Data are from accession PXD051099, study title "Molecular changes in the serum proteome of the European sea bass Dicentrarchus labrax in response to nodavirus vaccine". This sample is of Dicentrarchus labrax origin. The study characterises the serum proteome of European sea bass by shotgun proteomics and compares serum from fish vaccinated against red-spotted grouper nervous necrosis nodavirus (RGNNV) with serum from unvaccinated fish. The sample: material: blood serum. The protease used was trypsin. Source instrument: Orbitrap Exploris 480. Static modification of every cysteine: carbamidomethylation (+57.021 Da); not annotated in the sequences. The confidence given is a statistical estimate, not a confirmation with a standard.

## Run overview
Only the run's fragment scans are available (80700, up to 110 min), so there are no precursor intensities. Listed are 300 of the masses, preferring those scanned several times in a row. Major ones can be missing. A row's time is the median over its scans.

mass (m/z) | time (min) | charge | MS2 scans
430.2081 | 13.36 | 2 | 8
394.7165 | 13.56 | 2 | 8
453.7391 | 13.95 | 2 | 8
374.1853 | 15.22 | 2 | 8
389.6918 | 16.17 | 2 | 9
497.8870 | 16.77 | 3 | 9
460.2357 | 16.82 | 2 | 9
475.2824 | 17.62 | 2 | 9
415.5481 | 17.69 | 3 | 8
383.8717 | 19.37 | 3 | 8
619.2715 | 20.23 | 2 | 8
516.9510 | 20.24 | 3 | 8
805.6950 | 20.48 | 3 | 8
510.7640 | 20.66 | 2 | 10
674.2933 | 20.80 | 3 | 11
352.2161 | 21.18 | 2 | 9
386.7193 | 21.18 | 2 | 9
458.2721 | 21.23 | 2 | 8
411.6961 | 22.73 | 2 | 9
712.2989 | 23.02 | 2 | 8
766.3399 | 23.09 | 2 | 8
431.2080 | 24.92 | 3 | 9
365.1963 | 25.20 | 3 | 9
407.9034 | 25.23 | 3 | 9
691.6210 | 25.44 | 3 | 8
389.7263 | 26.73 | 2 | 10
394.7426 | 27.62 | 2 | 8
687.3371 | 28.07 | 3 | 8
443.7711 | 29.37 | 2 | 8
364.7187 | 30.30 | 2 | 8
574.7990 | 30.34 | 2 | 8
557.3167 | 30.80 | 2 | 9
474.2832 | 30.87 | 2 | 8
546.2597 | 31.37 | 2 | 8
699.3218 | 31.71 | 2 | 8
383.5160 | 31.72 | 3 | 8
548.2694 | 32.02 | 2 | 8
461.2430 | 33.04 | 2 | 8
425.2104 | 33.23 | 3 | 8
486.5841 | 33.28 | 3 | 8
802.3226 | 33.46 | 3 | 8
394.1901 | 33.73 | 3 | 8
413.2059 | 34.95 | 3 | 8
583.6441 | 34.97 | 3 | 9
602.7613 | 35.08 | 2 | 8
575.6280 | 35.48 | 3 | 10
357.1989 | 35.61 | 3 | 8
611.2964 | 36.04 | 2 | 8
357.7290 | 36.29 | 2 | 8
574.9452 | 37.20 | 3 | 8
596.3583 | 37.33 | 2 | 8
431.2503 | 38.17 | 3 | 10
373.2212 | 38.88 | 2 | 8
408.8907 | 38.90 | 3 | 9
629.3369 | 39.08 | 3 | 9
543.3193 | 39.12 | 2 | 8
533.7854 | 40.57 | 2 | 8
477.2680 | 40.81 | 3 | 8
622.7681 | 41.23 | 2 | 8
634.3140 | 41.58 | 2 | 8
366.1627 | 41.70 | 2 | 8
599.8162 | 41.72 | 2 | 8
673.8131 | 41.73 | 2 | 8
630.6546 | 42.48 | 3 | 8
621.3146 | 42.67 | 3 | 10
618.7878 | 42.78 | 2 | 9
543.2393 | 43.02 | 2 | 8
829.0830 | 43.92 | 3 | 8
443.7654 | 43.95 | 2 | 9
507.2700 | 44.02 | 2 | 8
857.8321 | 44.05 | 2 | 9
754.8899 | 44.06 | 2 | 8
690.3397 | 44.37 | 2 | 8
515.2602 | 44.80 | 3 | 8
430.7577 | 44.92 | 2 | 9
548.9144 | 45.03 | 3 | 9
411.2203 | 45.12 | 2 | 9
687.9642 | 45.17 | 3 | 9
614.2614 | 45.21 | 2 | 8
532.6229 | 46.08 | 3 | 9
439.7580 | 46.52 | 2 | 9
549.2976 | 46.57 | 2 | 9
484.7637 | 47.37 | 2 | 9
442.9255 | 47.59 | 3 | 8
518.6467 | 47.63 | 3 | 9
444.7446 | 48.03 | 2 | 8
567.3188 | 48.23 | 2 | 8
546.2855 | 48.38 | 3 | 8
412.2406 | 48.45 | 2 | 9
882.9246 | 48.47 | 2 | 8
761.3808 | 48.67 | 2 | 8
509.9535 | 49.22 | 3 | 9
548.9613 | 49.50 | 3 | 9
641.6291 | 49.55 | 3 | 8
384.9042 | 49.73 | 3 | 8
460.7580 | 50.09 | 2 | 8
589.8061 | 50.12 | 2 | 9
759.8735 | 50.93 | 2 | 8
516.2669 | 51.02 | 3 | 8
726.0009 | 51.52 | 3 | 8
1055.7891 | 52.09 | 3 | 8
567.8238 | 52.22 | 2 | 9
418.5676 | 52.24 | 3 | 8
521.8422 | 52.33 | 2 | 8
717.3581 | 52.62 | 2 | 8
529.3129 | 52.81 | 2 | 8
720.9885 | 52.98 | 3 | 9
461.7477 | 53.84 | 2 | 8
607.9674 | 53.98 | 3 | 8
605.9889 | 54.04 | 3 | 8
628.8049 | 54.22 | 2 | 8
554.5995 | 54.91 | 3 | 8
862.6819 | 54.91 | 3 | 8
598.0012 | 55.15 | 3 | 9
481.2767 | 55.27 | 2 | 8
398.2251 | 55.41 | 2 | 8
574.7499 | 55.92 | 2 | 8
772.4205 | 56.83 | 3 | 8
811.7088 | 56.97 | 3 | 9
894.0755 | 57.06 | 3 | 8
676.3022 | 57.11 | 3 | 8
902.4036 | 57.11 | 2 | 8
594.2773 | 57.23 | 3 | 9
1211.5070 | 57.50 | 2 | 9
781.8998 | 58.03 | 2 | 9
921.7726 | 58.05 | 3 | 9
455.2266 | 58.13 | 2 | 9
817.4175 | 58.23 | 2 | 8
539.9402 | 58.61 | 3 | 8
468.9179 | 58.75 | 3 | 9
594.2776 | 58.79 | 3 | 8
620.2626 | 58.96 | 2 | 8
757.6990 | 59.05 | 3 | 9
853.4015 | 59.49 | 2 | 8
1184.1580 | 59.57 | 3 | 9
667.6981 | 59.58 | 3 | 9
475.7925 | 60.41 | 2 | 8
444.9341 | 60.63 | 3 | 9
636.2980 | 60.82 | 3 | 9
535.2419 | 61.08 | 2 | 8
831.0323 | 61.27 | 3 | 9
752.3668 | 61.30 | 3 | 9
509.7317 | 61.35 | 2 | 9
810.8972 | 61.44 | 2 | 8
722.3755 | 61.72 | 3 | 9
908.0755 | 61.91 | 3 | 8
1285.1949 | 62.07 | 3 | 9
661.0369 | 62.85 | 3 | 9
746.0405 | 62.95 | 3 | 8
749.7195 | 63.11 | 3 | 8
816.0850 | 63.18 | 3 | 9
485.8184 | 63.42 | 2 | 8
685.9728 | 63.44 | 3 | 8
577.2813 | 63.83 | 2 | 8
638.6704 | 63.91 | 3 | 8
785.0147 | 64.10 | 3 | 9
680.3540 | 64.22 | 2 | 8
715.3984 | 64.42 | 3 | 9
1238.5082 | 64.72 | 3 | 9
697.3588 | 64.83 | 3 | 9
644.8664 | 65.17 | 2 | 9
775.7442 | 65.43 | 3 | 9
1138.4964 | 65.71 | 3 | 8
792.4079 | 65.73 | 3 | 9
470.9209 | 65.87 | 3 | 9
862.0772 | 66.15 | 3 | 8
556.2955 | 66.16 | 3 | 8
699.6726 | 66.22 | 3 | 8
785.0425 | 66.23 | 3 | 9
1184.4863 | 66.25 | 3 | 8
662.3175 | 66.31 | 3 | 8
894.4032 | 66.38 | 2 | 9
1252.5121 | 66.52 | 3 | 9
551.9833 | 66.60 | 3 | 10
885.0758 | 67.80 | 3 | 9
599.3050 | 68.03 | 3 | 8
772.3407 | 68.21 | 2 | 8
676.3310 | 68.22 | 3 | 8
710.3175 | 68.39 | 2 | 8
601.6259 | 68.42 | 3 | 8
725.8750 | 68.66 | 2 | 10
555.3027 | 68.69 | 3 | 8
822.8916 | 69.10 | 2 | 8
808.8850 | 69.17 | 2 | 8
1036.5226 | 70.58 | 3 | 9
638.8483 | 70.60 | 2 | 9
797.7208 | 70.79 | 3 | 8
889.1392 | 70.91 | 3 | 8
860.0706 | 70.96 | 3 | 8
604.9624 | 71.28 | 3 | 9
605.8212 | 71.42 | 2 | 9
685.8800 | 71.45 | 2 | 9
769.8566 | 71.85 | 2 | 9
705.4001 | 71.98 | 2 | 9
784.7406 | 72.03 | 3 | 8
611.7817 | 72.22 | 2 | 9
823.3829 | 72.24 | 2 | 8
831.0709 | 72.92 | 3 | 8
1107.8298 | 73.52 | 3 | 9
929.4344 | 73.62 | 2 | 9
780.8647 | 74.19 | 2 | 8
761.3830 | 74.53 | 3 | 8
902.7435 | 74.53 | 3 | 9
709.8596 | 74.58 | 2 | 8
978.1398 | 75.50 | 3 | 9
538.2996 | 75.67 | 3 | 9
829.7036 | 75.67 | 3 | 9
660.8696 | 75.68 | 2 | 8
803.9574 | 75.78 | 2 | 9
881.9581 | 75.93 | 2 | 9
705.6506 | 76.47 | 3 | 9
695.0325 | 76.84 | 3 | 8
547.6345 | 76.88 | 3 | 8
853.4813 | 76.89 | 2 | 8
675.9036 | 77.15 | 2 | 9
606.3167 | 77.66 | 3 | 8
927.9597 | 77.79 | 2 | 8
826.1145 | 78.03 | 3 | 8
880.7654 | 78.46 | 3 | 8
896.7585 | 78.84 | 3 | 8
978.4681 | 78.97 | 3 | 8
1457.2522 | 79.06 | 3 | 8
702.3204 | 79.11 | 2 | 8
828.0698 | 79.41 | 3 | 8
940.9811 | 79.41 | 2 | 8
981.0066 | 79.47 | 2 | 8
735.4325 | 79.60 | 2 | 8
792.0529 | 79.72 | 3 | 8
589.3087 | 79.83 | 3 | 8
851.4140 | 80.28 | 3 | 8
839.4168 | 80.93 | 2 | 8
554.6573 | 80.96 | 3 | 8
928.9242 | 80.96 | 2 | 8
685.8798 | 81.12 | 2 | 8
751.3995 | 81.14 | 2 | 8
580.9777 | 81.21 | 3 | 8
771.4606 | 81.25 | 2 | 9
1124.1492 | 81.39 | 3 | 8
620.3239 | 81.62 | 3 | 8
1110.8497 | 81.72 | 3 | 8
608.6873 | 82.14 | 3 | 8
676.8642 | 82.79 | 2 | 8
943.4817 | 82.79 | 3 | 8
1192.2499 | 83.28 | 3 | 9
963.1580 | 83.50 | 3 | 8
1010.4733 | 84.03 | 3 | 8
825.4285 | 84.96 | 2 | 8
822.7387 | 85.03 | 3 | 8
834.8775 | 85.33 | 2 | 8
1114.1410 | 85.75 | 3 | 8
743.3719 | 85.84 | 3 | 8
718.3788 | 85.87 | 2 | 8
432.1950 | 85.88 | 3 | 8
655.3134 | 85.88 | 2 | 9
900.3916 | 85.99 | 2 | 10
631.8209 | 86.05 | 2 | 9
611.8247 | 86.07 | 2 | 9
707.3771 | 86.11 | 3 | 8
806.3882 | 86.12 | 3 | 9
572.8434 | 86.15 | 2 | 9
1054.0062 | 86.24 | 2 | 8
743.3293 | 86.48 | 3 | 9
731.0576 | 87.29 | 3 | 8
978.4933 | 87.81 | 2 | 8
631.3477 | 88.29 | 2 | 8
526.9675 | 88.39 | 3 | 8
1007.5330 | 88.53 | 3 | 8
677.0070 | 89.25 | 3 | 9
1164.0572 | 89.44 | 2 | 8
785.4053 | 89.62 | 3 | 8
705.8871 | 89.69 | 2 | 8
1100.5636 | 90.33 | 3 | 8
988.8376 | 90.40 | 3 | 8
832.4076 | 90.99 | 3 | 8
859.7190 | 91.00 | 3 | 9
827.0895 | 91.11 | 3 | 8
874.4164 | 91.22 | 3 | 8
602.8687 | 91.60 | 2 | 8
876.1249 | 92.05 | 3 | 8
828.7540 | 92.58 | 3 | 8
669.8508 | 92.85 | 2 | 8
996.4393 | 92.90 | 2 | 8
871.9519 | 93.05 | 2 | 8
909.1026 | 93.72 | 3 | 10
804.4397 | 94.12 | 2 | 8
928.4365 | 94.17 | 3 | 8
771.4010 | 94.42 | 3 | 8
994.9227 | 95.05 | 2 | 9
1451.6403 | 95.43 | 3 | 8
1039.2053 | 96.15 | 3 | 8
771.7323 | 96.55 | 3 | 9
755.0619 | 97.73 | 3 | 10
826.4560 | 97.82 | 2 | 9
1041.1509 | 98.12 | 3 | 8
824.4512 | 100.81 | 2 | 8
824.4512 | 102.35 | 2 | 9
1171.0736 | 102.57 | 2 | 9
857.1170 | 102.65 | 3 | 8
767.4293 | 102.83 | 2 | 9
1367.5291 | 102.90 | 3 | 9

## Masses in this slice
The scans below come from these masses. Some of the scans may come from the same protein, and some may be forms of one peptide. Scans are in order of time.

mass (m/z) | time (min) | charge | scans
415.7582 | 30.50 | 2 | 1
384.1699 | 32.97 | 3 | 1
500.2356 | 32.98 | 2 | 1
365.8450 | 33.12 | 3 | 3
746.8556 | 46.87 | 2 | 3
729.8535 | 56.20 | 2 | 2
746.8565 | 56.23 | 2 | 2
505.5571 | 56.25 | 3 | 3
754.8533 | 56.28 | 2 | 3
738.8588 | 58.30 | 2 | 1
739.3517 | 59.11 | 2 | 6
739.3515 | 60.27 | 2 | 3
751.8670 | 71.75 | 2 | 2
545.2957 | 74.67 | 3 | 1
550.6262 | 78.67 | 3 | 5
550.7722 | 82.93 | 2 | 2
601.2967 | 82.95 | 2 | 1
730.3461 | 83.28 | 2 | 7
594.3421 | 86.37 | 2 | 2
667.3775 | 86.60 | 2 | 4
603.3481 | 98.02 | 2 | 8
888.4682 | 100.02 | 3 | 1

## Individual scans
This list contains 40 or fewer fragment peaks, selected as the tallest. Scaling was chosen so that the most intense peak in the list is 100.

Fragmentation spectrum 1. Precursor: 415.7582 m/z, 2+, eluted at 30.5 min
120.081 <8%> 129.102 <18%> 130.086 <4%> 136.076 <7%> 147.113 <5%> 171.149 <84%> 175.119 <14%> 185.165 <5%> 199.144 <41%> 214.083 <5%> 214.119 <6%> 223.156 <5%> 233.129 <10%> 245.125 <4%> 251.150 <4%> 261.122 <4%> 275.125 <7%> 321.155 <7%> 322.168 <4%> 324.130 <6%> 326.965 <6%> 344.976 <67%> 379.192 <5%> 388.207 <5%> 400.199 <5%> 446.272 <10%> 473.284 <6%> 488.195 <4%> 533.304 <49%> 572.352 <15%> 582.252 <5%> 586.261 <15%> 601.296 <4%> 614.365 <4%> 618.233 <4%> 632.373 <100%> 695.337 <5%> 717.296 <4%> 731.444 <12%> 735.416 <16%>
Peptide: VVVSALSR [0.99]
From: Ba1 globin, like (hbba1, A0A8C4DPK7)
Ions assigned: 175.119 is y1, 446.272 is y4, 533.304 is y5, 632.373 is y6, 731.444 is y7, 199.144 is b2, 245.125 is y2-NH3, 614.365 is y6-H2O, 171.149 is a2

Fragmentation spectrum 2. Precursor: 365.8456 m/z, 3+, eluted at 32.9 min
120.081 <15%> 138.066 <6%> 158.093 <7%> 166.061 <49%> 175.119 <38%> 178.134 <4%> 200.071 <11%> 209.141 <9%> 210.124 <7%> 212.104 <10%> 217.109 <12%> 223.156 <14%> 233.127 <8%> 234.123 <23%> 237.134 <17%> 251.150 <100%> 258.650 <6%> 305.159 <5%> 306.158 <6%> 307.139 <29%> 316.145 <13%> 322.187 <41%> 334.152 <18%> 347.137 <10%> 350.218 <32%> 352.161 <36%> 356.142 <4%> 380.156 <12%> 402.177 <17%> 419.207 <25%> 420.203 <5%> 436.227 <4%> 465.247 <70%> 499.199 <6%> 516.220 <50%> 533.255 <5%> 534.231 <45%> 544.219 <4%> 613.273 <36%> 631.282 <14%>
Peptide: IHVDPDN(-17.03)FR [0.55] or LHVDPDN(-17.03)FR [0.15]
The I/L forms fit the peaks equally well.
From: Ba1 globin, like (hbba1, A0A8C4DPK7), if the peptide is right
Ions assigned (best match): 175.119 is y1, 322.187 is y2, 419.207 is y3, 534.231 is y4, 631.282 is y5, 316.145 is y5++, 251.150 is b2, 350.218 is b3, 465.247 is b4, 233.127 is b4++, 158.093 is y1-NH3, 305.159 is y2-NH3, 402.177 is y3-NH3, 516.220 is y4-H2O, 613.273 is y5-H2O, 307.139 is y5-H2O++, 223.156 is a2, 209.141 is HV-CO internal, 237.134 is HV internal, 352.161 is HVD internal, 120.081 is immonium F

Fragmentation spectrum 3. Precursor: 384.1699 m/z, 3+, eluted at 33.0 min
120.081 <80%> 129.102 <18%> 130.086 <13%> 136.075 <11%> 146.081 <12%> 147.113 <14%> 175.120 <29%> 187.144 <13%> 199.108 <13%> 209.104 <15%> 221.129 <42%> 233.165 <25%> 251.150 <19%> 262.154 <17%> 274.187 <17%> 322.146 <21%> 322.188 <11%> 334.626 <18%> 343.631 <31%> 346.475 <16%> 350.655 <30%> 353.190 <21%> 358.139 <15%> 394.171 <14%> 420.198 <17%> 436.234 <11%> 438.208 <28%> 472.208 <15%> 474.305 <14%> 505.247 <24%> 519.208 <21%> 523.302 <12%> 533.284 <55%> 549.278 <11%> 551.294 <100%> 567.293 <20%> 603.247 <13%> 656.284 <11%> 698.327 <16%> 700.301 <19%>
Peptide: IHVDPDNFR with a calcium ion in place of two protons (+37.947 Da) (unlocalised) [0.70] or LHVDPDNFR with a calcium ion in place of two protons (+37.947 Da); the site is not settled [0.20]
The I/L forms fit the peaks equally well.
From: Ba1 globin, like (hbba1, A0A8C4DPK7)
Ions assigned (best match): 175.120 is y1, 322.188 is y2, 436.234 is y3, 343.631 is y5++, 519.208 is y8++, 346.475 is y8+++, 251.150 is b2, 358.139 is b6++, 334.626 is y5-H2O++, 120.081 is immonium F

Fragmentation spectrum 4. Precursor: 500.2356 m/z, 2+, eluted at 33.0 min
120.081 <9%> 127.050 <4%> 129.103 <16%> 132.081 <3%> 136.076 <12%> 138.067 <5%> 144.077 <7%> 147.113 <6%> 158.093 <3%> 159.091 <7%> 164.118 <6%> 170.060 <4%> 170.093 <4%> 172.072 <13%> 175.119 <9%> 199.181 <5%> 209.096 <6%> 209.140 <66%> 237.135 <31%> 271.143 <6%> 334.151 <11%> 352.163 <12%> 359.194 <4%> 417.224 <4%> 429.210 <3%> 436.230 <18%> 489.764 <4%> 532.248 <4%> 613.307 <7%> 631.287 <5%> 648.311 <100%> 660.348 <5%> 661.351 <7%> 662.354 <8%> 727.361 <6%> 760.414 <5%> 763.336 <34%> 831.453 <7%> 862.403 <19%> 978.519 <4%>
Peptide: HVDPDNFR [0.99]
From: Ba1 globin, like (hbba1, A0A8C4DPK7)
Ions assigned: 175.119 is y1, 436.230 is y3, 648.311 is y5, 763.336 is y6, 862.403 is y7, 237.135 is b2, 352.163 is b3, 158.093 is y1-NH3, 631.287 is y5-NH3, 334.151 is b3-H2O, 209.140 is a2, 120.081 is immonium F

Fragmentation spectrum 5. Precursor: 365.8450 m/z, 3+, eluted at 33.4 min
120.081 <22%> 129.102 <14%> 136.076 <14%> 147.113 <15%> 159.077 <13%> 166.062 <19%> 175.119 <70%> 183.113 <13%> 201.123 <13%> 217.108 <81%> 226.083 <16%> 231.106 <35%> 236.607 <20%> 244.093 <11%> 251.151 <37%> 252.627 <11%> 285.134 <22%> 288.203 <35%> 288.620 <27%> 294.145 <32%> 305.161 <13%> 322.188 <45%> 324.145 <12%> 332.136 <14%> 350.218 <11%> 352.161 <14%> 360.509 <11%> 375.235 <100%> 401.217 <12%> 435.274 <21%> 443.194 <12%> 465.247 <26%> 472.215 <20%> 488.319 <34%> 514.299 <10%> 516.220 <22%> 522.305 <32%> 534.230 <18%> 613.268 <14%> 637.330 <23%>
Peptide: IHVDPDN(-17.03)FR [0.55] or LHVDPDN(-17.03)FR [0.15]
The I/L forms fit the peaks equally well.
From: Ba1 globin, like (hbba1, A0A8C4DPK7), if the peptide is right
Ions assigned (best match): 175.119 is y1, 322.188 is y2, 534.230 is y4, 251.151 is b2, 350.218 is b3, 465.247 is b4, 305.161 is y2-NH3, 516.220 is y4-H2O, 613.268 is y5-H2O, 352.161 is HVD internal, 120.081 is immonium F

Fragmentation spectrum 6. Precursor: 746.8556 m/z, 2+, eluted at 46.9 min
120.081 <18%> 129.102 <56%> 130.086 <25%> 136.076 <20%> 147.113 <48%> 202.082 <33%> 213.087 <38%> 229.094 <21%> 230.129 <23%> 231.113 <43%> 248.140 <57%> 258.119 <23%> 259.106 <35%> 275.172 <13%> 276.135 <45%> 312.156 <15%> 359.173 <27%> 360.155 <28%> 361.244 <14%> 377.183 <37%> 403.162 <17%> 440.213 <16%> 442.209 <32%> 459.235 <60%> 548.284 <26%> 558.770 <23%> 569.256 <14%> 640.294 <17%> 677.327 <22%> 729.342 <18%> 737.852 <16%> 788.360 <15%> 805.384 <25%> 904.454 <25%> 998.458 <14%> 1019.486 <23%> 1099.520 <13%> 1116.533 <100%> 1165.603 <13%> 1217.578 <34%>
Peptide: QFTPDVQEAW(+15.99)QK [0.75]
From: Ba1 globin, like (hbba1, A0A8C4DPK7), if the peptide is right
Ions assigned: 147.113 is y1, 275.172 is y2, 548.284 is y4, 677.327 is y5, 805.384 is y6, 904.454 is y7, 1019.486 is y8, 1116.533 is y9, 558.770 is y9++, 1217.578 is y10, 276.135 is b2, 377.183 is b3, 129.102 is y1-H2O, 130.086 is y1-NH3, 459.235 is y3-H2O, 788.360 is y6-NH3, 259.106 is b2-NH3, 359.173 is b3-H2O, 360.155 is b3-NH3, 998.458 is b9-H2O, 248.140 is a2, 737.852 is parent-H2O++, 213.087 is PD internal, 312.156 is PDV internal, 403.162 is EAW(+15.99) internal, 440.213 is PDVQ internal, 569.256 is PDVQE internal, 640.294 is PDVQEA internal, 120.081 is immonium F

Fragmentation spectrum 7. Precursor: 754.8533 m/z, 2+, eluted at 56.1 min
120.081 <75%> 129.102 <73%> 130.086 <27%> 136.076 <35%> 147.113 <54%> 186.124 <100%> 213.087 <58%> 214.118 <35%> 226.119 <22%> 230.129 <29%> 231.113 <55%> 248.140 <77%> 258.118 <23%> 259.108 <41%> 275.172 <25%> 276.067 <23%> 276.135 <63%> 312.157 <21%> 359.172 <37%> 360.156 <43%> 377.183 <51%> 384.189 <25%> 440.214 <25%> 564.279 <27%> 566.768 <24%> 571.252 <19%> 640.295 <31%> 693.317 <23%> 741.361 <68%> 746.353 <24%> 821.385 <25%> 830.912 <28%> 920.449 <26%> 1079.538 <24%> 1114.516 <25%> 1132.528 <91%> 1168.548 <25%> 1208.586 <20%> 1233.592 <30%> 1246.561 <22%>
Peptide: QFTPDVQEAW(+31.99)QK [0.85]
From: Ba1 globin, like (hbba1, A0A8C4DPK7)
Ions assigned: 147.113 is y1, 275.172 is y2, 564.279 is y4, 693.317 is y5, 821.385 is y6, 920.449 is y7, 1132.528 is y9, 566.768 is y9++, 276.135 is b2, 377.183 is b3, 129.102 is y1-H2O, 130.086 is y1-NH3, 1114.516 is y9-H2O, 259.108 is b2-NH3, 359.172 is b3-H2O, 360.156 is b3-NH3, 571.252 is b5-H2O, 248.140 is a2, 213.087 is PD internal, 312.157 is PDV internal, 440.214 is PDVQ internal, 640.295 is PDVQEA internal, 120.081 is immonium F

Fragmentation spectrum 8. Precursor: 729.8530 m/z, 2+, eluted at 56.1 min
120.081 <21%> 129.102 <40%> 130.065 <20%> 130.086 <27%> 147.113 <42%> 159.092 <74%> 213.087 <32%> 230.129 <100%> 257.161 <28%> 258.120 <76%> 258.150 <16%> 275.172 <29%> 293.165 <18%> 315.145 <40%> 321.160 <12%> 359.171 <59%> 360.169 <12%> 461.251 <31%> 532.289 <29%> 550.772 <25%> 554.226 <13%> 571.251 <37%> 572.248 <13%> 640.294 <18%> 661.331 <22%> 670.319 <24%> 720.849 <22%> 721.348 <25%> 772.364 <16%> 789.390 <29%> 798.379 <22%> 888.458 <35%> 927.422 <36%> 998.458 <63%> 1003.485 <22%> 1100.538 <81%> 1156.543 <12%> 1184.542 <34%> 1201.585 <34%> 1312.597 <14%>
Peptide: no peptide assigned

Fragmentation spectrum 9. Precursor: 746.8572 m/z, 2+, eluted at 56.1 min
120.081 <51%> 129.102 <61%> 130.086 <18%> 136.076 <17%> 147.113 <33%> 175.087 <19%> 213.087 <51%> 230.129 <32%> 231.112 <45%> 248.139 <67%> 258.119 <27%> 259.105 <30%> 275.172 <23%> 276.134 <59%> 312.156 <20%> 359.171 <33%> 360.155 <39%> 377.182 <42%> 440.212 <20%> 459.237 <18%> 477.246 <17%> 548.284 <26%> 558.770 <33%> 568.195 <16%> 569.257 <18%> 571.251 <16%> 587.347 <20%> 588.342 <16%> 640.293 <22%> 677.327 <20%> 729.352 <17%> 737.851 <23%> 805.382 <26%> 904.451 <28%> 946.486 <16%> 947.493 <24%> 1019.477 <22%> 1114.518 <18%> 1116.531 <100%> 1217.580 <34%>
Compared with scan 7, this peptide measures about 15.99 Da lighter. Shared peaks include scan 7's b2, b3, y1 and y2. Shifted by that mass: that scan's y4 to 548.284, y5 to 677.327, y6 to 805.382, y7 to 904.451, y9 to 1116.531.
Peptide: QFTPDVQEAW(+15.99)QK [0.90]
From: Ba1 globin, like (hbba1, A0A8C4DPK7)
Ions assigned: 147.113 is y1, 275.172 is y2, 477.246 is y3, 548.284 is y4, 677.327 is y5, 805.382 is y6, 904.451 is y7, 1019.477 is y8, 1116.531 is y9, 558.770 is y9++, 1217.580 is y10, 276.134 is b2, 377.182 is b3, 129.102 is y1-H2O, 130.086 is y1-NH3, 459.237 is y3-H2O, 259.105 is b2-NH3, 359.171 is b3-H2O, 360.155 is b3-NH3, 571.251 is b5-H2O, 248.139 is a2, 737.851 is parent-H2O++, 213.087 is PD internal, 312.156 is PDV internal, 440.212 is PDVQ internal, 569.257 is PDVQE internal, 640.293 is PDVQEA internal, 120.081 is immonium F

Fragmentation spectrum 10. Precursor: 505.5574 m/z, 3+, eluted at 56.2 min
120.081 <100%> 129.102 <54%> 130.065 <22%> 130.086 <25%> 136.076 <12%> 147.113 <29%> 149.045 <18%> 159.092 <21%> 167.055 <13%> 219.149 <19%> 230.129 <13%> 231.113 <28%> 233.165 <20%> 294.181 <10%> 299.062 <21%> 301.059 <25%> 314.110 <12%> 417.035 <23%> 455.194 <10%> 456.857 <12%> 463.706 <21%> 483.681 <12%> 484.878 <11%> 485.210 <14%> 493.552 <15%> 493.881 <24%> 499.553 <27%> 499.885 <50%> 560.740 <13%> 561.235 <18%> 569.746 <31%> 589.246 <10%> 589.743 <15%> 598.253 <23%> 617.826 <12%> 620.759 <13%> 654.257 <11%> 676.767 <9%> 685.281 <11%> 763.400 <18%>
Peptide: QFTPDVQEAWQK with a calcium ion in place of two protons (+37.947 Da) (unlocalised) [0.25]
From: Ba1 globin, like (hbba1, A0A8C4DPK7), if the peptide is right
Ions assigned: 147.113 is y1, 569.746 is y9++, 129.102 is y1-H2O, 130.086 is y1-NH3, 560.740 is y9-H2O++, 561.235 is y9-NH3++, 685.281 is y11-NH3++, 499.553 is parent-H2O+++, 499.885 is parent-NH3+++, 120.081 is immonium F, 159.092 is immonium W

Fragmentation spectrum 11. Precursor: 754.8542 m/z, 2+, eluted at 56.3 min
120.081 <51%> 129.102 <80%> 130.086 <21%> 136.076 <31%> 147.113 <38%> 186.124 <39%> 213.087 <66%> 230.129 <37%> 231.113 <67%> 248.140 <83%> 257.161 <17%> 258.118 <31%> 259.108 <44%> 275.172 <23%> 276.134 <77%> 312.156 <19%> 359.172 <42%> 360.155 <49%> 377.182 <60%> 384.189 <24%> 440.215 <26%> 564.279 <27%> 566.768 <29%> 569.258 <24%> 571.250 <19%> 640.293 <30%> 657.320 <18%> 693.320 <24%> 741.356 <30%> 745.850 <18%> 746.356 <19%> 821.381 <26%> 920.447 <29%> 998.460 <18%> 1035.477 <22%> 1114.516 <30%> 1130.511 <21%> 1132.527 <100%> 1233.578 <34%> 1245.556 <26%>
The same precursor as scan 7 and at about the same time. Recurring here: scan 7's y1, y2, y4, y5, y6, y7, y9 and y9++.
Peptide: QFTPDVQEAW(+31.99)QK [0.90]
From: Ba1 globin, like (hbba1, A0A8C4DPK7)
Ions assigned: 147.113 is y1, 275.172 is y2, 564.279 is y4, 693.320 is y5, 821.381 is y6, 920.447 is y7, 1035.477 is y8, 1132.527 is y9, 566.768 is y9++, 1233.578 is y10, 276.134 is b2, 377.182 is b3, 129.102 is y1-H2O, 130.086 is y1-NH3, 257.161 is y2-H2O, 1114.516 is y9-H2O, 259.108 is b2-NH3, 359.172 is b3-H2O, 360.155 is b3-NH3, 571.250 is b5-H2O, 998.460 is b9-H2O, 248.140 is a2, 745.850 is parent-H2O++, 213.087 is PD internal, 312.156 is PDV internal, 440.215 is PDVQ internal, 569.258 is PDVQE internal, 640.293 is PDVQEA internal, 120.081 is immonium F, 746.356 is parent-H2O++ isotope

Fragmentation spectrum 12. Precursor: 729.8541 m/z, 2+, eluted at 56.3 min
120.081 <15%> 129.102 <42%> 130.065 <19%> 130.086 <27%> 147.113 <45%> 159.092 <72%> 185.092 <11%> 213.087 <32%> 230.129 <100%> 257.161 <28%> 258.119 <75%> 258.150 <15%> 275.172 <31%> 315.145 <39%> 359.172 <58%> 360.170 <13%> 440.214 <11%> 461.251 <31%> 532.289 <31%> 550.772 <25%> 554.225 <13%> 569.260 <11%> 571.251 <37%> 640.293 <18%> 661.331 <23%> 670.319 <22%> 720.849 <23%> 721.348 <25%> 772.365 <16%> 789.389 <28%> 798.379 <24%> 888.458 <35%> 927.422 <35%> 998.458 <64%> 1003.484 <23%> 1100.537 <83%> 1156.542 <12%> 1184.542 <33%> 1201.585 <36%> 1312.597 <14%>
Peptide: unknown

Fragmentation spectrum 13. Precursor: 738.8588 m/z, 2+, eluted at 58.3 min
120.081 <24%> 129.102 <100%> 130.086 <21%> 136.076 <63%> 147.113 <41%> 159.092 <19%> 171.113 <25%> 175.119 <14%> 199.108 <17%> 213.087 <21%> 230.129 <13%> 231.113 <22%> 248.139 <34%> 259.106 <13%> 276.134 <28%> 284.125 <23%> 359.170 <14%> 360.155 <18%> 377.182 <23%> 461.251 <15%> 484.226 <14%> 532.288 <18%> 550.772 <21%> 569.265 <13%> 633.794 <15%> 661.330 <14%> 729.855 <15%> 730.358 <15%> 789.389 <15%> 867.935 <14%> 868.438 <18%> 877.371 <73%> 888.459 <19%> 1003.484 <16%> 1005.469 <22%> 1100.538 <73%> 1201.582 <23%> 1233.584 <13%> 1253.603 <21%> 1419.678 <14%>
Against scan 9, the neutral mass is about 16.00 Da lighter. The peaks in common include scan 9's b2, b3 and y1. Moved by the same mass: that scan's y3 to 461.251, y4 to 532.288, y5 to 661.330, y6 to 789.389, y7 to 888.459.
Peptide: QFTPDVQEAWQK [0.99]
From: Ba1 globin, like (hbba1, A0A8C4DPK7)
Ions assigned: 147.113 is y1, 461.251 is y3, 532.288 is y4, 661.330 is y5, 789.389 is y6, 888.459 is y7, 1003.484 is y8, 1100.538 is y9, 550.772 is y9++, 1201.582 is y10, 276.134 is b2, 377.182 is b3, 129.102 is y1-H2O, 130.086 is y1-NH3, 259.106 is b2-NH3, 359.170 is b3-H2O, 360.155 is b3-NH3, 248.139 is a2, 729.855 is parent-H2O++, 171.113 is TP-CO internal, 199.108 is TP internal, 213.087 is PD internal, 120.081 is immonium F, 159.092 is immonium W, 730.358 is parent-H2O++ isotope

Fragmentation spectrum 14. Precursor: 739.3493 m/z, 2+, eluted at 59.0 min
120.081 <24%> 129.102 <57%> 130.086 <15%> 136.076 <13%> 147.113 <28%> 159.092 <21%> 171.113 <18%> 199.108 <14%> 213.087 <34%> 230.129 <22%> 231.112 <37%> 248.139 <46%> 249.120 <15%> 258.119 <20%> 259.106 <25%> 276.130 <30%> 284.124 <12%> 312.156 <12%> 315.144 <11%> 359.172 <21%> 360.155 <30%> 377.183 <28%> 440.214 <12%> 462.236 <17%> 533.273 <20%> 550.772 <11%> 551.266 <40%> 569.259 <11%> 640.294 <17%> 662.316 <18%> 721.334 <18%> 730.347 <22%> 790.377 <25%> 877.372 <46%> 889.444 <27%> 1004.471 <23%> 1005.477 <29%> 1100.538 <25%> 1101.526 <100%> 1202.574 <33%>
Compared with scan 13, this peptide measures about 0.98 Da heavier. The peaks in common include scan 13's b3 and y1. Moved by the same mass: scan 13's y3 to 462.236, y4 to 533.273, y5 to 662.316, y6 to 790.377, y7 to 889.444.
Peptide: QFTPDVQEAWQ(+0.98)K [0.98]
From: Ba1 globin, like (hbba1, A0A8C4DPK7)
Ions assigned: 147.113 is y1, 462.236 is y3, 533.273 is y4, 662.316 is y5, 790.377 is y6, 889.444 is y7, 1004.471 is y8, 1101.526 is y9, 551.266 is y9++, 1202.574 is y10, 377.183 is b3, 129.102 is y1-H2O, 130.086 is y1-NH3, 259.106 is b2-NH3, 359.172 is b3-H2O, 360.155 is b3-NH3, 248.139 is a2, 730.347 is parent-H2O++, 171.113 is TP-CO internal, 199.108 is TP internal, 213.087 is PD internal, 312.156 is PDV internal, 440.214 is PDVQ internal, 569.259 is PDVQE internal, 640.294 is PDVQEA internal, 120.081 is immonium F, 159.092 is immonium W

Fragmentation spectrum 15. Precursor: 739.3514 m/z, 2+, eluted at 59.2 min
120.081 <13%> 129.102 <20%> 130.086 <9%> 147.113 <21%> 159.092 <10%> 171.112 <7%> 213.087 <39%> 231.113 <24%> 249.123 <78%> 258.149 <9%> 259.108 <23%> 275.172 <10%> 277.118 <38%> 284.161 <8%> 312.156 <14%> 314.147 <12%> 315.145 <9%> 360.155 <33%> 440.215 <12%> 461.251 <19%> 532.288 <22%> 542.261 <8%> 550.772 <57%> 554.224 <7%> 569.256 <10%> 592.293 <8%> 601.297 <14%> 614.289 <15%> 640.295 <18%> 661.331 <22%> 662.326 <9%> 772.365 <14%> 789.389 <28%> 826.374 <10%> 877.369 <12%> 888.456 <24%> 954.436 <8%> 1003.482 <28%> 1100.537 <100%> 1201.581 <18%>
Against scan 13, this peptide measures about 0.99 Da heavier. Recurring here: that scan's y4, y5, y6, y7, y8, y9, y9++ and y10. Shifted by that mass: that scan's b2 to 277.118.
Peptide: Q(+0.98)FTPDVQEAWQK [0.99]
From: Ba1 globin, like (hbba1, A0A8C4DPK7)
Ions assigned: 147.113 is y1, 275.172 is y2, 461.251 is y3, 532.288 is y4, 661.331 is y5, 789.389 is y6, 888.456 is y7, 1003.482 is y8, 1100.537 is y9, 550.772 is y9++, 1201.581 is y10, 601.297 is y10++, 277.118 is b2, 129.102 is y1-H2O, 130.086 is y1-NH3, 772.365 is y6-NH3, 542.261 is y9-NH3++, 592.293 is y10-H2O++, 259.108 is b2-H2O, 360.155 is b3-H2O, 249.123 is a2, 213.087 is PD internal, 312.156 is PDV internal, 315.145 is WQ internal, 440.215 is PDVQ internal, 569.256 is PDVQE internal, 640.295 is PDVQEA internal, 120.081 is immonium F, 159.092 is immonium W

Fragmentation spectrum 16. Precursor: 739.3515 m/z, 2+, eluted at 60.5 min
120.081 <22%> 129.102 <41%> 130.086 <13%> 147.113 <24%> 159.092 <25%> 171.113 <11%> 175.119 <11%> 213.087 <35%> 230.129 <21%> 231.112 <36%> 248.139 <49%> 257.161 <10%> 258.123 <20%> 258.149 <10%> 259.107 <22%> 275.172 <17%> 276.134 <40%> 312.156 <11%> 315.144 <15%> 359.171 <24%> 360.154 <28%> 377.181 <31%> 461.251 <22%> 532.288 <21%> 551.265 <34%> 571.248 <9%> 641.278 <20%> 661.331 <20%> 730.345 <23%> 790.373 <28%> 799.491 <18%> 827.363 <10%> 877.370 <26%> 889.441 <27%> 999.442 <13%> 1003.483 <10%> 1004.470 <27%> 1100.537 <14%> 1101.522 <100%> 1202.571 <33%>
Same precursor as scan 15. A modification may sit on another residue here, which would move the fragments between the two sites. The peaks in common include scan 15's y1, y2, y3, y4 and y5.
Peptide: QFTPDVQ(+0.98)EAWQK [0.99]
From: Ba1 globin, like (hbba1, A0A8C4DPK7)
Ions assigned: 147.113 is y1, 275.172 is y2, 461.251 is y3, 532.288 is y4, 661.331 is y5, 790.373 is y6, 889.441 is y7, 1004.470 is y8, 1101.522 is y9, 551.265 is y9++, 1202.571 is y10, 276.134 is b2, 377.181 is b3, 129.102 is y1-H2O, 130.086 is y1-NH3, 257.161 is y2-H2O, 258.123 is b2-H2O, 259.107 is b2-NH3, 359.171 is b3-H2O, 360.154 is b3-NH3, 571.248 is b5-H2O, 999.442 is b9-H2O, 248.139 is a2, 730.345 is parent-H2O++, 213.087 is PD internal, 312.156 is PDV internal, 315.144 is WQ internal, 641.278 is PDVQ(+0.98)EA internal, 120.081 is immonium F, 159.092 is immonium W

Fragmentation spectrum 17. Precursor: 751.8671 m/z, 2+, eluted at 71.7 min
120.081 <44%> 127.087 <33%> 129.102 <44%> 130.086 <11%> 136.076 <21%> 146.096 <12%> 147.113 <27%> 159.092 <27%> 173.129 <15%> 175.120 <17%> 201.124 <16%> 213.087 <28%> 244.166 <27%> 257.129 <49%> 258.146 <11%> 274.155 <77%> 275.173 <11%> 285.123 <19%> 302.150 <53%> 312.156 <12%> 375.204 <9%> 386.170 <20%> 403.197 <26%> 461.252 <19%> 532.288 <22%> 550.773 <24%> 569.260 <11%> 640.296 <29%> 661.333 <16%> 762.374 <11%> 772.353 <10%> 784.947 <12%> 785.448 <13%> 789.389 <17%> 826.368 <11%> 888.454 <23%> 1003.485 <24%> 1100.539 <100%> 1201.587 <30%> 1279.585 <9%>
Against scan 13, the neutral mass is about 26.02 Da heavier. The peaks in common include scan 13's y4, y5, y6, y7, y8, y9, y9++ and y10. Shifted by that mass: that scan's b2 to 302.150, b3 to 403.197.
Peptide: (+26.02)-QFTPDVQEAWQK [0.75]
From: Ba1 globin, like (hbba1, A0A8C4DPK7), if the peptide is right
Ions assigned: 147.113 is y1, 275.173 is y2, 461.252 is y3, 532.288 is y4, 661.333 is y5, 789.389 is y6, 888.454 is y7, 1003.485 is y8, 1100.539 is y9, 550.773 is y9++, 1201.587 is y10, 302.150 is b2, 403.197 is b3, 129.102 is y1-H2O, 130.086 is y1-NH3, 258.146 is y2-NH3, 285.123 is b2-NH3, 386.170 is b3-NH3, 127.087 is a1, 274.155 is a2, 375.204 is a3, 213.087 is PD internal, 312.156 is PDV internal, 569.260 is PDVQE internal, 640.296 is PDVQEA internal, 120.081 is immonium F, 159.092 is immonium W

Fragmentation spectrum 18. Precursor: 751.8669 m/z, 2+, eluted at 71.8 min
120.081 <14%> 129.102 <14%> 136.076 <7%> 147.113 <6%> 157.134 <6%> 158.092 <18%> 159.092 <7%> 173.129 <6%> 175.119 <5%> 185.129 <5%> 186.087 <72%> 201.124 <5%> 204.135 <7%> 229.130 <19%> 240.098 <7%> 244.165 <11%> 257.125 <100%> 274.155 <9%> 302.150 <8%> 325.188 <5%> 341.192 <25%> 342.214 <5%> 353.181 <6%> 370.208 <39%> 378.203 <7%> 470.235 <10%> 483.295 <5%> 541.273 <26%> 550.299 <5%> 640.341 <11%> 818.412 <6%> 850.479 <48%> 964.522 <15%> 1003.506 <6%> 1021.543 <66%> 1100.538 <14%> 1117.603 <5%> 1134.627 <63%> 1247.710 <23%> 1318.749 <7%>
Peptide: (+26.02)-QFTPDVQEAWQK [0.25]
From: Ba1 globin, like (hbba1, A0A8C4DPK7), if the peptide is right
Ions assigned: 147.113 is y1, 1100.538 is y9, 302.150 is b2, 129.102 is y1-H2O, 274.155 is a2, 120.081 is immonium F, 159.092 is immonium W

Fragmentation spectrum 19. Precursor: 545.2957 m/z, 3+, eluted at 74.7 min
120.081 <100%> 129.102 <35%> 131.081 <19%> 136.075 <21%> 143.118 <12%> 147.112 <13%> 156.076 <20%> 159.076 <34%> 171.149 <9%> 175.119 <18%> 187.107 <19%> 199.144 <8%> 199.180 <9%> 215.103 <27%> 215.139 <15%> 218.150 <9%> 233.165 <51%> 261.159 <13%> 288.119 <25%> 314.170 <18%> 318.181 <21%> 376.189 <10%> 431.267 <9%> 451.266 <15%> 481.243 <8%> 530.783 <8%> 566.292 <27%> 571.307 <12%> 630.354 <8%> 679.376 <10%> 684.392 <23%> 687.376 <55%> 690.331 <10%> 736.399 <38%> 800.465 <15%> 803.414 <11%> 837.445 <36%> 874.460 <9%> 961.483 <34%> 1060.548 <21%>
Peptide: FLDVVVSALSRQYH [0.99]
From: Ba1 globin, like (hbba1, A0A8C4DPK7)
Ions assigned: 156.076 is y1, 690.331 is y5, 803.414 is y6, 874.460 is y7, 961.483 is y8, 481.243 is y8++, 1060.548 is y9, 530.783 is y9++, 261.159 is b2, 376.189 is b3, 571.307 is y10-H2O++, 233.165 is a2, 314.170 is DVV internal, 120.081 is immonium F, 136.075 is immonium Y
Looks chimeric with: VKDVEILTGLDLYR, charge 3, m/z 545.31; its peaks: 175.119 is y1, 451.266 is y3, 566.292 is y4, 679.376 is y5, 684.392 is b6, 736.399 is y6, 837.445 is y7

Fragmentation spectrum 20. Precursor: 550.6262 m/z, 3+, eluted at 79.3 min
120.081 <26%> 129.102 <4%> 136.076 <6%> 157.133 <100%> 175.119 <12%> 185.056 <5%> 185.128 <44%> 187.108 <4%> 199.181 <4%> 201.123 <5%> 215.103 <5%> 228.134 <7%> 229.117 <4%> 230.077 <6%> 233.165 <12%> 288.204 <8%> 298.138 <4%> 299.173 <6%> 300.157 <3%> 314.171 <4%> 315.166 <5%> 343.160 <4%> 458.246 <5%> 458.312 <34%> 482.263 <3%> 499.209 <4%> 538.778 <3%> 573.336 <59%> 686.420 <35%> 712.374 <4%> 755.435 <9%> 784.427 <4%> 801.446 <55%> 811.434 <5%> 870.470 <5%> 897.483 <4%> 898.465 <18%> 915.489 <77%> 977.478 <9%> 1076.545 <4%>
Peptide: no peptide assigned

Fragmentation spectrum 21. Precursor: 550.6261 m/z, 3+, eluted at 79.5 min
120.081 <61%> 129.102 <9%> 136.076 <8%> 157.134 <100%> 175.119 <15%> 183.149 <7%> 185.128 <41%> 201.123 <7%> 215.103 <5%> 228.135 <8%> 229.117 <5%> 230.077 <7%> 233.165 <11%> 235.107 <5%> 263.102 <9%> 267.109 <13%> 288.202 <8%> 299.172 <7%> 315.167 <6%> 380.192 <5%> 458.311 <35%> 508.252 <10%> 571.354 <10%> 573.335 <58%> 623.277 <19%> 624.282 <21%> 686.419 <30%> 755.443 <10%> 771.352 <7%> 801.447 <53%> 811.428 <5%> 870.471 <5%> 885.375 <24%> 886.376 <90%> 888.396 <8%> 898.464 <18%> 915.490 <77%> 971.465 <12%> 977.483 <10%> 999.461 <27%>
Peptide: FLDVVVSALSRQYH(+15.99) [0.35]
From: Ba1 globin, like (hbba1, A0A8C4DPK7), if the peptide is right
Ions assigned: 977.483 is y8, 233.165 is a2, 120.081 is immonium F, 136.076 is immonium Y

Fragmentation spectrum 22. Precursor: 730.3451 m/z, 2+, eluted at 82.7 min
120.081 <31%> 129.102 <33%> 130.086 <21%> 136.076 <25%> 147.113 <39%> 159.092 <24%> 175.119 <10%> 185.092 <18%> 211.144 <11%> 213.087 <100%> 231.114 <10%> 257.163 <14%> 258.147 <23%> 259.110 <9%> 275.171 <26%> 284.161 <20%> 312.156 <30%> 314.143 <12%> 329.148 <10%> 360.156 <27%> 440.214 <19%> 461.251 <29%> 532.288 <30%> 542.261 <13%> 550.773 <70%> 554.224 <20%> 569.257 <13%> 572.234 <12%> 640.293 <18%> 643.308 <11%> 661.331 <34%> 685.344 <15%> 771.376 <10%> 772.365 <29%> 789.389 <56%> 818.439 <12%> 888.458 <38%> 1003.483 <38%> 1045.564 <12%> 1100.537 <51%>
Compared with scan 13, this peptide measures about 17.03 Da lighter. Shared peaks include scan 13's y3, y4, y5, y6, y7, y8, y9 and y9++. Moved by the same mass: scan 13's b2 to 259.110, b3 to 360.156.
Peptide: (-17.03)-QFTPDVQEAWQK [0.99]
From: Ba1 globin, like (hbba1, A0A8C4DPK7)
Ions assigned: 147.113 is y1, 275.171 is y2, 461.251 is y3, 532.288 is y4, 661.331 is y5, 789.389 is y6, 888.458 is y7, 1003.483 is y8, 1100.537 is y9, 550.773 is y9++, 259.110 is b2, 360.156 is b3, 572.234 is b5, 129.102 is y1-H2O, 130.086 is y1-NH3, 257.163 is y2-H2O, 258.147 is y2-NH3, 771.376 is y6-H2O, 772.365 is y6-NH3, 542.261 is y9-NH3++, 554.224 is b5-H2O, 231.114 is a2, 185.092 is PD-CO internal, 213.087 is PD internal, 312.156 is PDV internal, 329.148 is QEA internal, 440.214 is PDVQ internal, 569.257 is PDVQE internal, 640.293 is PDVQEA internal, 120.081 is immonium F, 159.092 is immonium W

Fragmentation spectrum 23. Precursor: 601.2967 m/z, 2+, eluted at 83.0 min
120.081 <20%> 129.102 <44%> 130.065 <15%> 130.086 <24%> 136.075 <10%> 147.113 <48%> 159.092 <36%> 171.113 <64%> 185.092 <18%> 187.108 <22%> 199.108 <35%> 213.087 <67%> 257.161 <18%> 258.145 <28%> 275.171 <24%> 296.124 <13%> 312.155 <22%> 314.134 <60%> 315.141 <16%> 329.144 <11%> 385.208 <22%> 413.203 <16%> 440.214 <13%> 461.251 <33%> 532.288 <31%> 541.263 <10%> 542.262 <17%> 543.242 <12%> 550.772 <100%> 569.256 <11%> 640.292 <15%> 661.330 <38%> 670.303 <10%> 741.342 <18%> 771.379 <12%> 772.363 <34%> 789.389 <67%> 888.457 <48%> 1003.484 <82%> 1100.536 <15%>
Relative to scan 13, this peptide measures about 275.12 Da lighter. Recurring here: that scan's y3, y4, y5, y6, y7, y8, y9 and y9++.
Peptide: TPDVQEAWQK [0.99]
From: Ba1 globin, like (hbba1, A0A8C4DPK7)
Ions assigned: 147.113 is y1, 275.171 is y2, 461.251 is y3, 532.288 is y4, 661.330 is y5, 789.389 is y6, 888.457 is y7, 1003.484 is y8, 1100.536 is y9, 550.772 is y9++, 199.108 is b2, 314.134 is b3, 413.203 is b4, 541.263 is b5, 670.303 is b6, 741.342 is b7, 129.102 is y1-H2O, 130.086 is y1-NH3, 257.161 is y2-H2O, 258.145 is y2-NH3, 771.379 is y6-H2O, 772.363 is y6-NH3, 542.262 is y9-NH3++, 296.124 is b3-H2O, 171.113 is a2, 385.208 is a4, 185.092 is PD-CO internal, 213.087 is PD internal, 312.155 is PDV internal, 329.144 is QEA internal, 440.214 is PDVQ internal, 569.256 is PDVQE internal, 640.292 is PDVQEA internal, 159.092 is immonium W

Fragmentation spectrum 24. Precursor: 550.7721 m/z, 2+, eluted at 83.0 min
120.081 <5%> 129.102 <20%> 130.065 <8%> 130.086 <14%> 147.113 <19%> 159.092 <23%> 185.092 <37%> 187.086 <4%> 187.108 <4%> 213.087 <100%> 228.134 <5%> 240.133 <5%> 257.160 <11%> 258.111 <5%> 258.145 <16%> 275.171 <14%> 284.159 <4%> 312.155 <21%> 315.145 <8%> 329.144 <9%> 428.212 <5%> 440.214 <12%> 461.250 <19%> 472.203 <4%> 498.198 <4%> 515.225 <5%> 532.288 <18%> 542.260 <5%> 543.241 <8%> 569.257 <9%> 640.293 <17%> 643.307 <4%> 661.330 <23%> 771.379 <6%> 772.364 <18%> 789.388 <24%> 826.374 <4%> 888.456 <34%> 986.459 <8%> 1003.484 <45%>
Against scan 23, the neutral mass is about 101.05 Da lighter. Recurring here: that scan's y1, y2, y3, y4, y5, y6, y7 and y8. Shifted by that mass: that scan's b3 to 213.087 (b2 here), b4 to 312.155 (b3 here), b5 to 440.214 (b4 here), b6 to 569.257 (b5 here), b7 to 640.293 (b6 here).
Peptide: PDVQEAWQK [0.99]
From: Ba1 globin, like (hbba1, A0A8C4DPK7)
Ions assigned: 147.113 is y1, 275.171 is y2, 461.250 is y3, 532.288 is y4, 661.330 is y5, 789.388 is y6, 888.456 is y7, 1003.484 is y8, 213.087 is b2, 312.155 is b3, 440.214 is b4, 569.257 is b5, 640.293 is b6, 826.374 is b7, 129.102 is y1-H2O, 130.086 is y1-NH3, 257.160 is y2-H2O, 258.145 is y2-NH3, 771.379 is y6-H2O, 772.364 is y6-NH3, 986.459 is y8-NH3, 185.092 is a2, 284.159 is a3, 542.260 is parent-NH3++, 228.134 is VQ internal, 258.111 is QE internal, 315.145 is WQ internal, 329.144 is QEA internal, 428.212 is VQEA internal, 472.203 is DVQE internal, 515.225 is QEAW internal, 159.092 is immonium W

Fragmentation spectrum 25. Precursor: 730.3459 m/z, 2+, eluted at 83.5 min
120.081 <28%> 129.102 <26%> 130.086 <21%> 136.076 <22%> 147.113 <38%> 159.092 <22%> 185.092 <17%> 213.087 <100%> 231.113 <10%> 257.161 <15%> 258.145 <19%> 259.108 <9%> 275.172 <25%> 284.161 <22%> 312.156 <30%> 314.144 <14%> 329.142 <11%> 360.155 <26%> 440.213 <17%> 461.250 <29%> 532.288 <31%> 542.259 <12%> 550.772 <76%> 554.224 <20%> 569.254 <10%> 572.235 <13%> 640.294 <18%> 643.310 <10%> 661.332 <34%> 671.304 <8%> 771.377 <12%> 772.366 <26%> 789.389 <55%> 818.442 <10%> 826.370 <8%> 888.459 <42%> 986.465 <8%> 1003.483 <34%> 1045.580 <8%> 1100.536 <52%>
Same precursor as scan 22. The peaks in common include scan 22's y3, y4, y5, y6, y7, y8, y9 and y9++.
Peptide: (-17.03)-QFTPDVQEAWQK [0.99]
From: Ba1 globin, like (hbba1, A0A8C4DPK7)
Ions assigned: 147.113 is y1, 275.172 is y2, 461.250 is y3, 532.288 is y4, 661.332 is y5, 789.389 is y6, 888.459 is y7, 1003.483 is y8, 1100.536 is y9, 550.772 is y9++, 259.108 is b2, 360.155 is b3, 572.235 is b5, 671.304 is b6, 129.102 is y1-H2O, 130.086 is y1-NH3, 257.161 is y2-H2O, 258.145 is y2-NH3, 771.377 is y6-H2O, 772.366 is y6-NH3, 986.465 is y8-NH3, 542.259 is y9-NH3++, 554.224 is b5-H2O, 231.113 is a2, 643.310 is a6, 185.092 is PD-CO internal, 213.087 is PD internal, 312.156 is PDV internal, 440.213 is PDVQ internal, 569.254 is PDVQE internal, 640.294 is PDVQEA internal, 120.081 is immonium F, 159.092 is immonium W

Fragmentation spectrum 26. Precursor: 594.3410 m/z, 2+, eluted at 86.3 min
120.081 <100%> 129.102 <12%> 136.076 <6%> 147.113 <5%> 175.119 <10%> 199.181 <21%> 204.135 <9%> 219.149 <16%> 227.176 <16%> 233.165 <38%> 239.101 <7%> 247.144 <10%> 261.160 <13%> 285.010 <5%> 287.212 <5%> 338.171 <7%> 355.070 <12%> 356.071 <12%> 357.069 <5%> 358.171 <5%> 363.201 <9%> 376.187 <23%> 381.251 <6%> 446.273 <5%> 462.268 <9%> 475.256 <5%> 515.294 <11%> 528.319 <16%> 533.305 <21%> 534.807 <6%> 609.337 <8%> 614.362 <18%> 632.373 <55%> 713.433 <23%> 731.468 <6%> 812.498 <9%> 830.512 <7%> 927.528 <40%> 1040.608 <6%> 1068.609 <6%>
Peptide: no confident match

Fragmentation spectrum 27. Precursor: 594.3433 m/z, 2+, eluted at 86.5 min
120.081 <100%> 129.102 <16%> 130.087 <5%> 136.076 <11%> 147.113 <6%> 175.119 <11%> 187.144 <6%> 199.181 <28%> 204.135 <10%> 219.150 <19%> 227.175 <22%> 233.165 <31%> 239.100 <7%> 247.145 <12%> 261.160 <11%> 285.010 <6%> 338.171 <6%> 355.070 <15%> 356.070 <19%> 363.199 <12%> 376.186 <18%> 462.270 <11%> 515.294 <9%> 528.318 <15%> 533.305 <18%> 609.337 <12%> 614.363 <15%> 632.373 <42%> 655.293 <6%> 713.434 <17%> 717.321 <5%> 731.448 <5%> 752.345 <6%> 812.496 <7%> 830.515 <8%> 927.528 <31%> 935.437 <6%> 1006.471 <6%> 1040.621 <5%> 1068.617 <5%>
Peptide: no peptide assigned

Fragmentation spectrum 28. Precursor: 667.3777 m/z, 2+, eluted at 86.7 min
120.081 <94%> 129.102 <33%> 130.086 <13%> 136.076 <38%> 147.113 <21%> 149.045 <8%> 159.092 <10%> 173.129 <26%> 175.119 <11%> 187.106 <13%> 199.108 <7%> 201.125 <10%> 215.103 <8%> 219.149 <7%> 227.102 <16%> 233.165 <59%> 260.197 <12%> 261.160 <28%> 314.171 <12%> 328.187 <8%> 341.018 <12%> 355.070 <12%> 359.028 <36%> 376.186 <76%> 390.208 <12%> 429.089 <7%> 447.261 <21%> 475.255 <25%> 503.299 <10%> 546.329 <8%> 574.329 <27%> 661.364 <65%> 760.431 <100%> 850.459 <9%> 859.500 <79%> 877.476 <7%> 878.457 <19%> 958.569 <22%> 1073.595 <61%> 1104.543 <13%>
Against scan 19, the neutral mass is about 300.12 Da lighter. Recurring here: scan 19's b2 and b3. Moved by the same mass: scan 19's y5 to 390.208 (y3 here), y6 to 503.299 (y4 here), y8 to 661.364 (y6 here).
Peptide: FLDVVVSALSRQ [0.99]
From: Ba1 globin, like (hbba1, A0A8C4DPK7)
Ions assigned: 390.208 is y3, 503.299 is y4, 661.364 is y6, 859.500 is y8, 958.569 is y9, 1073.595 is y10, 261.160 is b2, 376.186 is b3, 475.255 is b4, 574.329 is b5, 760.431 is b7, 233.165 is a2, 447.261 is a4, 546.329 is a5, 173.129 is LS-CO internal, 187.106 is VS internal, 201.125 is LS internal, 215.103 is DV internal, 314.171 is DVV internal, 328.187 is LDV internal, 120.081 is immonium F

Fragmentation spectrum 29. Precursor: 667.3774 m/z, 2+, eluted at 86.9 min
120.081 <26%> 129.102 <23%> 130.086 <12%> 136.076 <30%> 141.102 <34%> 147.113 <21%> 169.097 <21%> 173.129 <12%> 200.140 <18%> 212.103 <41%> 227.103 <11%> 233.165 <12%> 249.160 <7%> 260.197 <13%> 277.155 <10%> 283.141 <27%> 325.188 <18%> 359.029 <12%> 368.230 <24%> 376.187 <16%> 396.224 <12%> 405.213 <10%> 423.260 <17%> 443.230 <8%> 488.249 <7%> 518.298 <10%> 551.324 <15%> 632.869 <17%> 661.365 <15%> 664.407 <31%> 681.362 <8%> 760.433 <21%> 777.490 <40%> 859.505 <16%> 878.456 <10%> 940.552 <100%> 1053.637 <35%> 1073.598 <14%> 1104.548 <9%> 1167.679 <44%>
The same precursor as scan 28 and at about the same time. The peaks in common include that scan's b3, b7, y6, y8 and y10.
Peptide: FLDVVVSALSRQ [0.80]
From: Ba1 globin, like (hbba1, A0A8C4DPK7), if the peptide is right
Ions assigned: 661.365 is y6, 859.505 is y8, 1073.598 is y10, 376.187 is b3, 760.433 is b7, 940.552 is y9-H2O, 233.165 is a2, 120.081 is immonium F

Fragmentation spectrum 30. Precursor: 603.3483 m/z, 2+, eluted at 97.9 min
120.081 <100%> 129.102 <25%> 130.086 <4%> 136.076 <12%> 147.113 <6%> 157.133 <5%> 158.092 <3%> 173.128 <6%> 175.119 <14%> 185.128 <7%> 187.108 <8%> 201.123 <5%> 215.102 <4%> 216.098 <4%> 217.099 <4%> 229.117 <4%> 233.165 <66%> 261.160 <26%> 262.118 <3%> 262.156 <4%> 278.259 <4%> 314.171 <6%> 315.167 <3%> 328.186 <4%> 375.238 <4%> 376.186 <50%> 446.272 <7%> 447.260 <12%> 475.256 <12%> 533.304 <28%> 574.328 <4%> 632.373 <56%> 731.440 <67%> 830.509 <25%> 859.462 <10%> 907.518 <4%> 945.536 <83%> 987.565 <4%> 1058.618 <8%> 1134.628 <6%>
Against scan 28, this peptide measures about 128.06 Da lighter. Recurring here: scan 28's b2, b3, b4 and b5. Moved by the same mass: scan 28's y4 to 375.238 (y3 here), y6 to 533.304 (y5 here), y8 to 731.440 (y7 here), y9 to 830.509 (y8 here), y10 to 945.536 (y9 here).
Peptide: FLDVVVSALSR [0.99]
From: Ba1 globin, like (hbba1, A0A8C4DPK7)
Ions assigned: 175.119 is y1, 375.238 is y3, 446.272 is y4, 533.304 is y5, 632.373 is y6, 731.440 is y7, 830.509 is y8, 945.536 is y9, 1058.618 is y10, 261.160 is b2, 376.186 is b3, 475.256 is b4, 574.328 is b5, 158.092 is y1-NH3, 233.165 is a2, 447.260 is a4, 157.133 is AL-CO internal, 173.128 is LS-CO internal, 185.128 is AL internal, 187.108 is VS internal, 201.123 is LS internal, 215.102 is DV internal, 229.117 is LD internal, 314.171 is DVV internal, 328.186 is LDV internal, 120.081 is immonium F

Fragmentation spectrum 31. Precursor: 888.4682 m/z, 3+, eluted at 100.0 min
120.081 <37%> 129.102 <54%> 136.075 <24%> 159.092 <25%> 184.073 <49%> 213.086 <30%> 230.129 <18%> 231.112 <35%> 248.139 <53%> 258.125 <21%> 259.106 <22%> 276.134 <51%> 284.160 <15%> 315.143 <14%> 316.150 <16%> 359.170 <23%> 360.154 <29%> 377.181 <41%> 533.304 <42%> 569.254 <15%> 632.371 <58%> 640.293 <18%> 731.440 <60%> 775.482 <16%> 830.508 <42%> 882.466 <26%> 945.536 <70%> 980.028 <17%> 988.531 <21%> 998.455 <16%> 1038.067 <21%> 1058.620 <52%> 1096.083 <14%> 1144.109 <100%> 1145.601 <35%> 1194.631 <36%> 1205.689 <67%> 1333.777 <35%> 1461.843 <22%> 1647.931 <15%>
Compared with scan 13, the neutral mass is about 1186.68 Da heavier. Shared peaks include scan 13's b2 and b3. Shifted by that mass, divided by the ion's charge: that scan's y1 to 1333.777 (y12 here), y3 to 1647.931 (y14 here), y9++ to 1144.109 (y20++ here).
Peptide: QFTPDVQEAWQKFLDVVVSALSR [0.99]
From: Ba1 globin, like (hbba1, A0A8C4DPK7)
Ions assigned: 533.304 is y5, 632.371 is y6, 731.440 is y7, 830.508 is y8, 945.536 is y9, 1058.620 is y10, 1205.689 is y11, 1333.777 is y12, 1461.843 is y13, 1647.931 is y14, 988.531 is y17++, 1038.067 is y18++, 1144.109 is y20++, 1194.631 is y21++, 276.134 is b2, 377.181 is b3, 980.028 is y17-NH3++, 258.125 is b2-H2O, 259.106 is b2-NH3, 359.170 is b3-H2O, 360.154 is b3-NH3, 998.455 is b9-H2O, 248.139 is a2, 882.466 is parent-H2O+++, 213.086 is PD internal, 315.143 is WQ internal, 569.254 is PDVQE internal, 640.293 is PDVQEA internal, 120.081 is immonium F, 159.092 is immonium W

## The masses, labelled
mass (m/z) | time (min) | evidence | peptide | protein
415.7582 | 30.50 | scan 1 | VVVSALSR | hbba1
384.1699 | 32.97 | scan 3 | IHVDPDNFR plus a calcium ion in place of two protons (+37.947 Da), site not determined (I or L uncertain) | hbba1
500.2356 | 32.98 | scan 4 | HVDPDNFR | hbba1
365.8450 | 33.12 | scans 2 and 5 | IHVDPDN(-17.03)FR (uncertain) | hbba1, if the peptide is right
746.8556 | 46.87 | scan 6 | QFTPDVQEAW(+15.99)QK (uncertain) | hbba1, if the peptide is right
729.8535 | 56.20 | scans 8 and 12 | unlabelled | -
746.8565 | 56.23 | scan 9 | QFTPDVQEAW(+15.99)QK | hbba1
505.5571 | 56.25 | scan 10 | QFTPDVQEAWQK + a calcium ion in place of two protons (+37.947 Da) (site open) (only a guess) | hbba1, if the peptide is right
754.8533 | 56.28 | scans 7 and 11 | QFTPDVQEAW(+31.99)QK | hbba1
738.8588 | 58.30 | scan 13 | QFTPDVQEAWQK | hbba1
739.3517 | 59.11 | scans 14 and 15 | Q(+0.98)FTPDVQEAWQK | hbba1
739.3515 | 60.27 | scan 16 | QFTPDVQ(+0.98)EAWQK | hbba1
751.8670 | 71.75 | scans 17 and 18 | (+26.02)-QFTPDVQEAWQK (uncertain) | hbba1, if the peptide is right
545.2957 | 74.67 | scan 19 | FLDVVVSALSRQYH | hbba1
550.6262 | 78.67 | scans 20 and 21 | FLDVVVSALSRQYH(+15.99) (only a guess) | hbba1, if the peptide is right
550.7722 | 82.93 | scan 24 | PDVQEAWQK | hbba1
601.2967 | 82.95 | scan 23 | TPDVQEAWQK | hbba1
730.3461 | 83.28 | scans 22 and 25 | (-17.03)-QFTPDVQEAWQK | hbba1
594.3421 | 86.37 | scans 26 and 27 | unlabelled | -
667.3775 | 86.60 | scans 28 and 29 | FLDVVVSALSRQ | hbba1
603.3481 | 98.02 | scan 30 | FLDVVVSALSR | hbba1
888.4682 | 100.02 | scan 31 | QFTPDVQEAWQKFLDVVVSALSR | hbba1

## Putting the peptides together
- Scans 1, 3, 4, 7, 9, 11, 13, 14, 15, 16, 19, 22, 23, 24, 25, 28, 30 and 31: 10 peptides of Ba1 globin, like (hbba1, A0A8C4DPK7). These scans cover residues 97-105 and 150-175 of its 175 residues. Scans 2, 5, 6, 10, 17, 18, 21 and 29 may belong here too.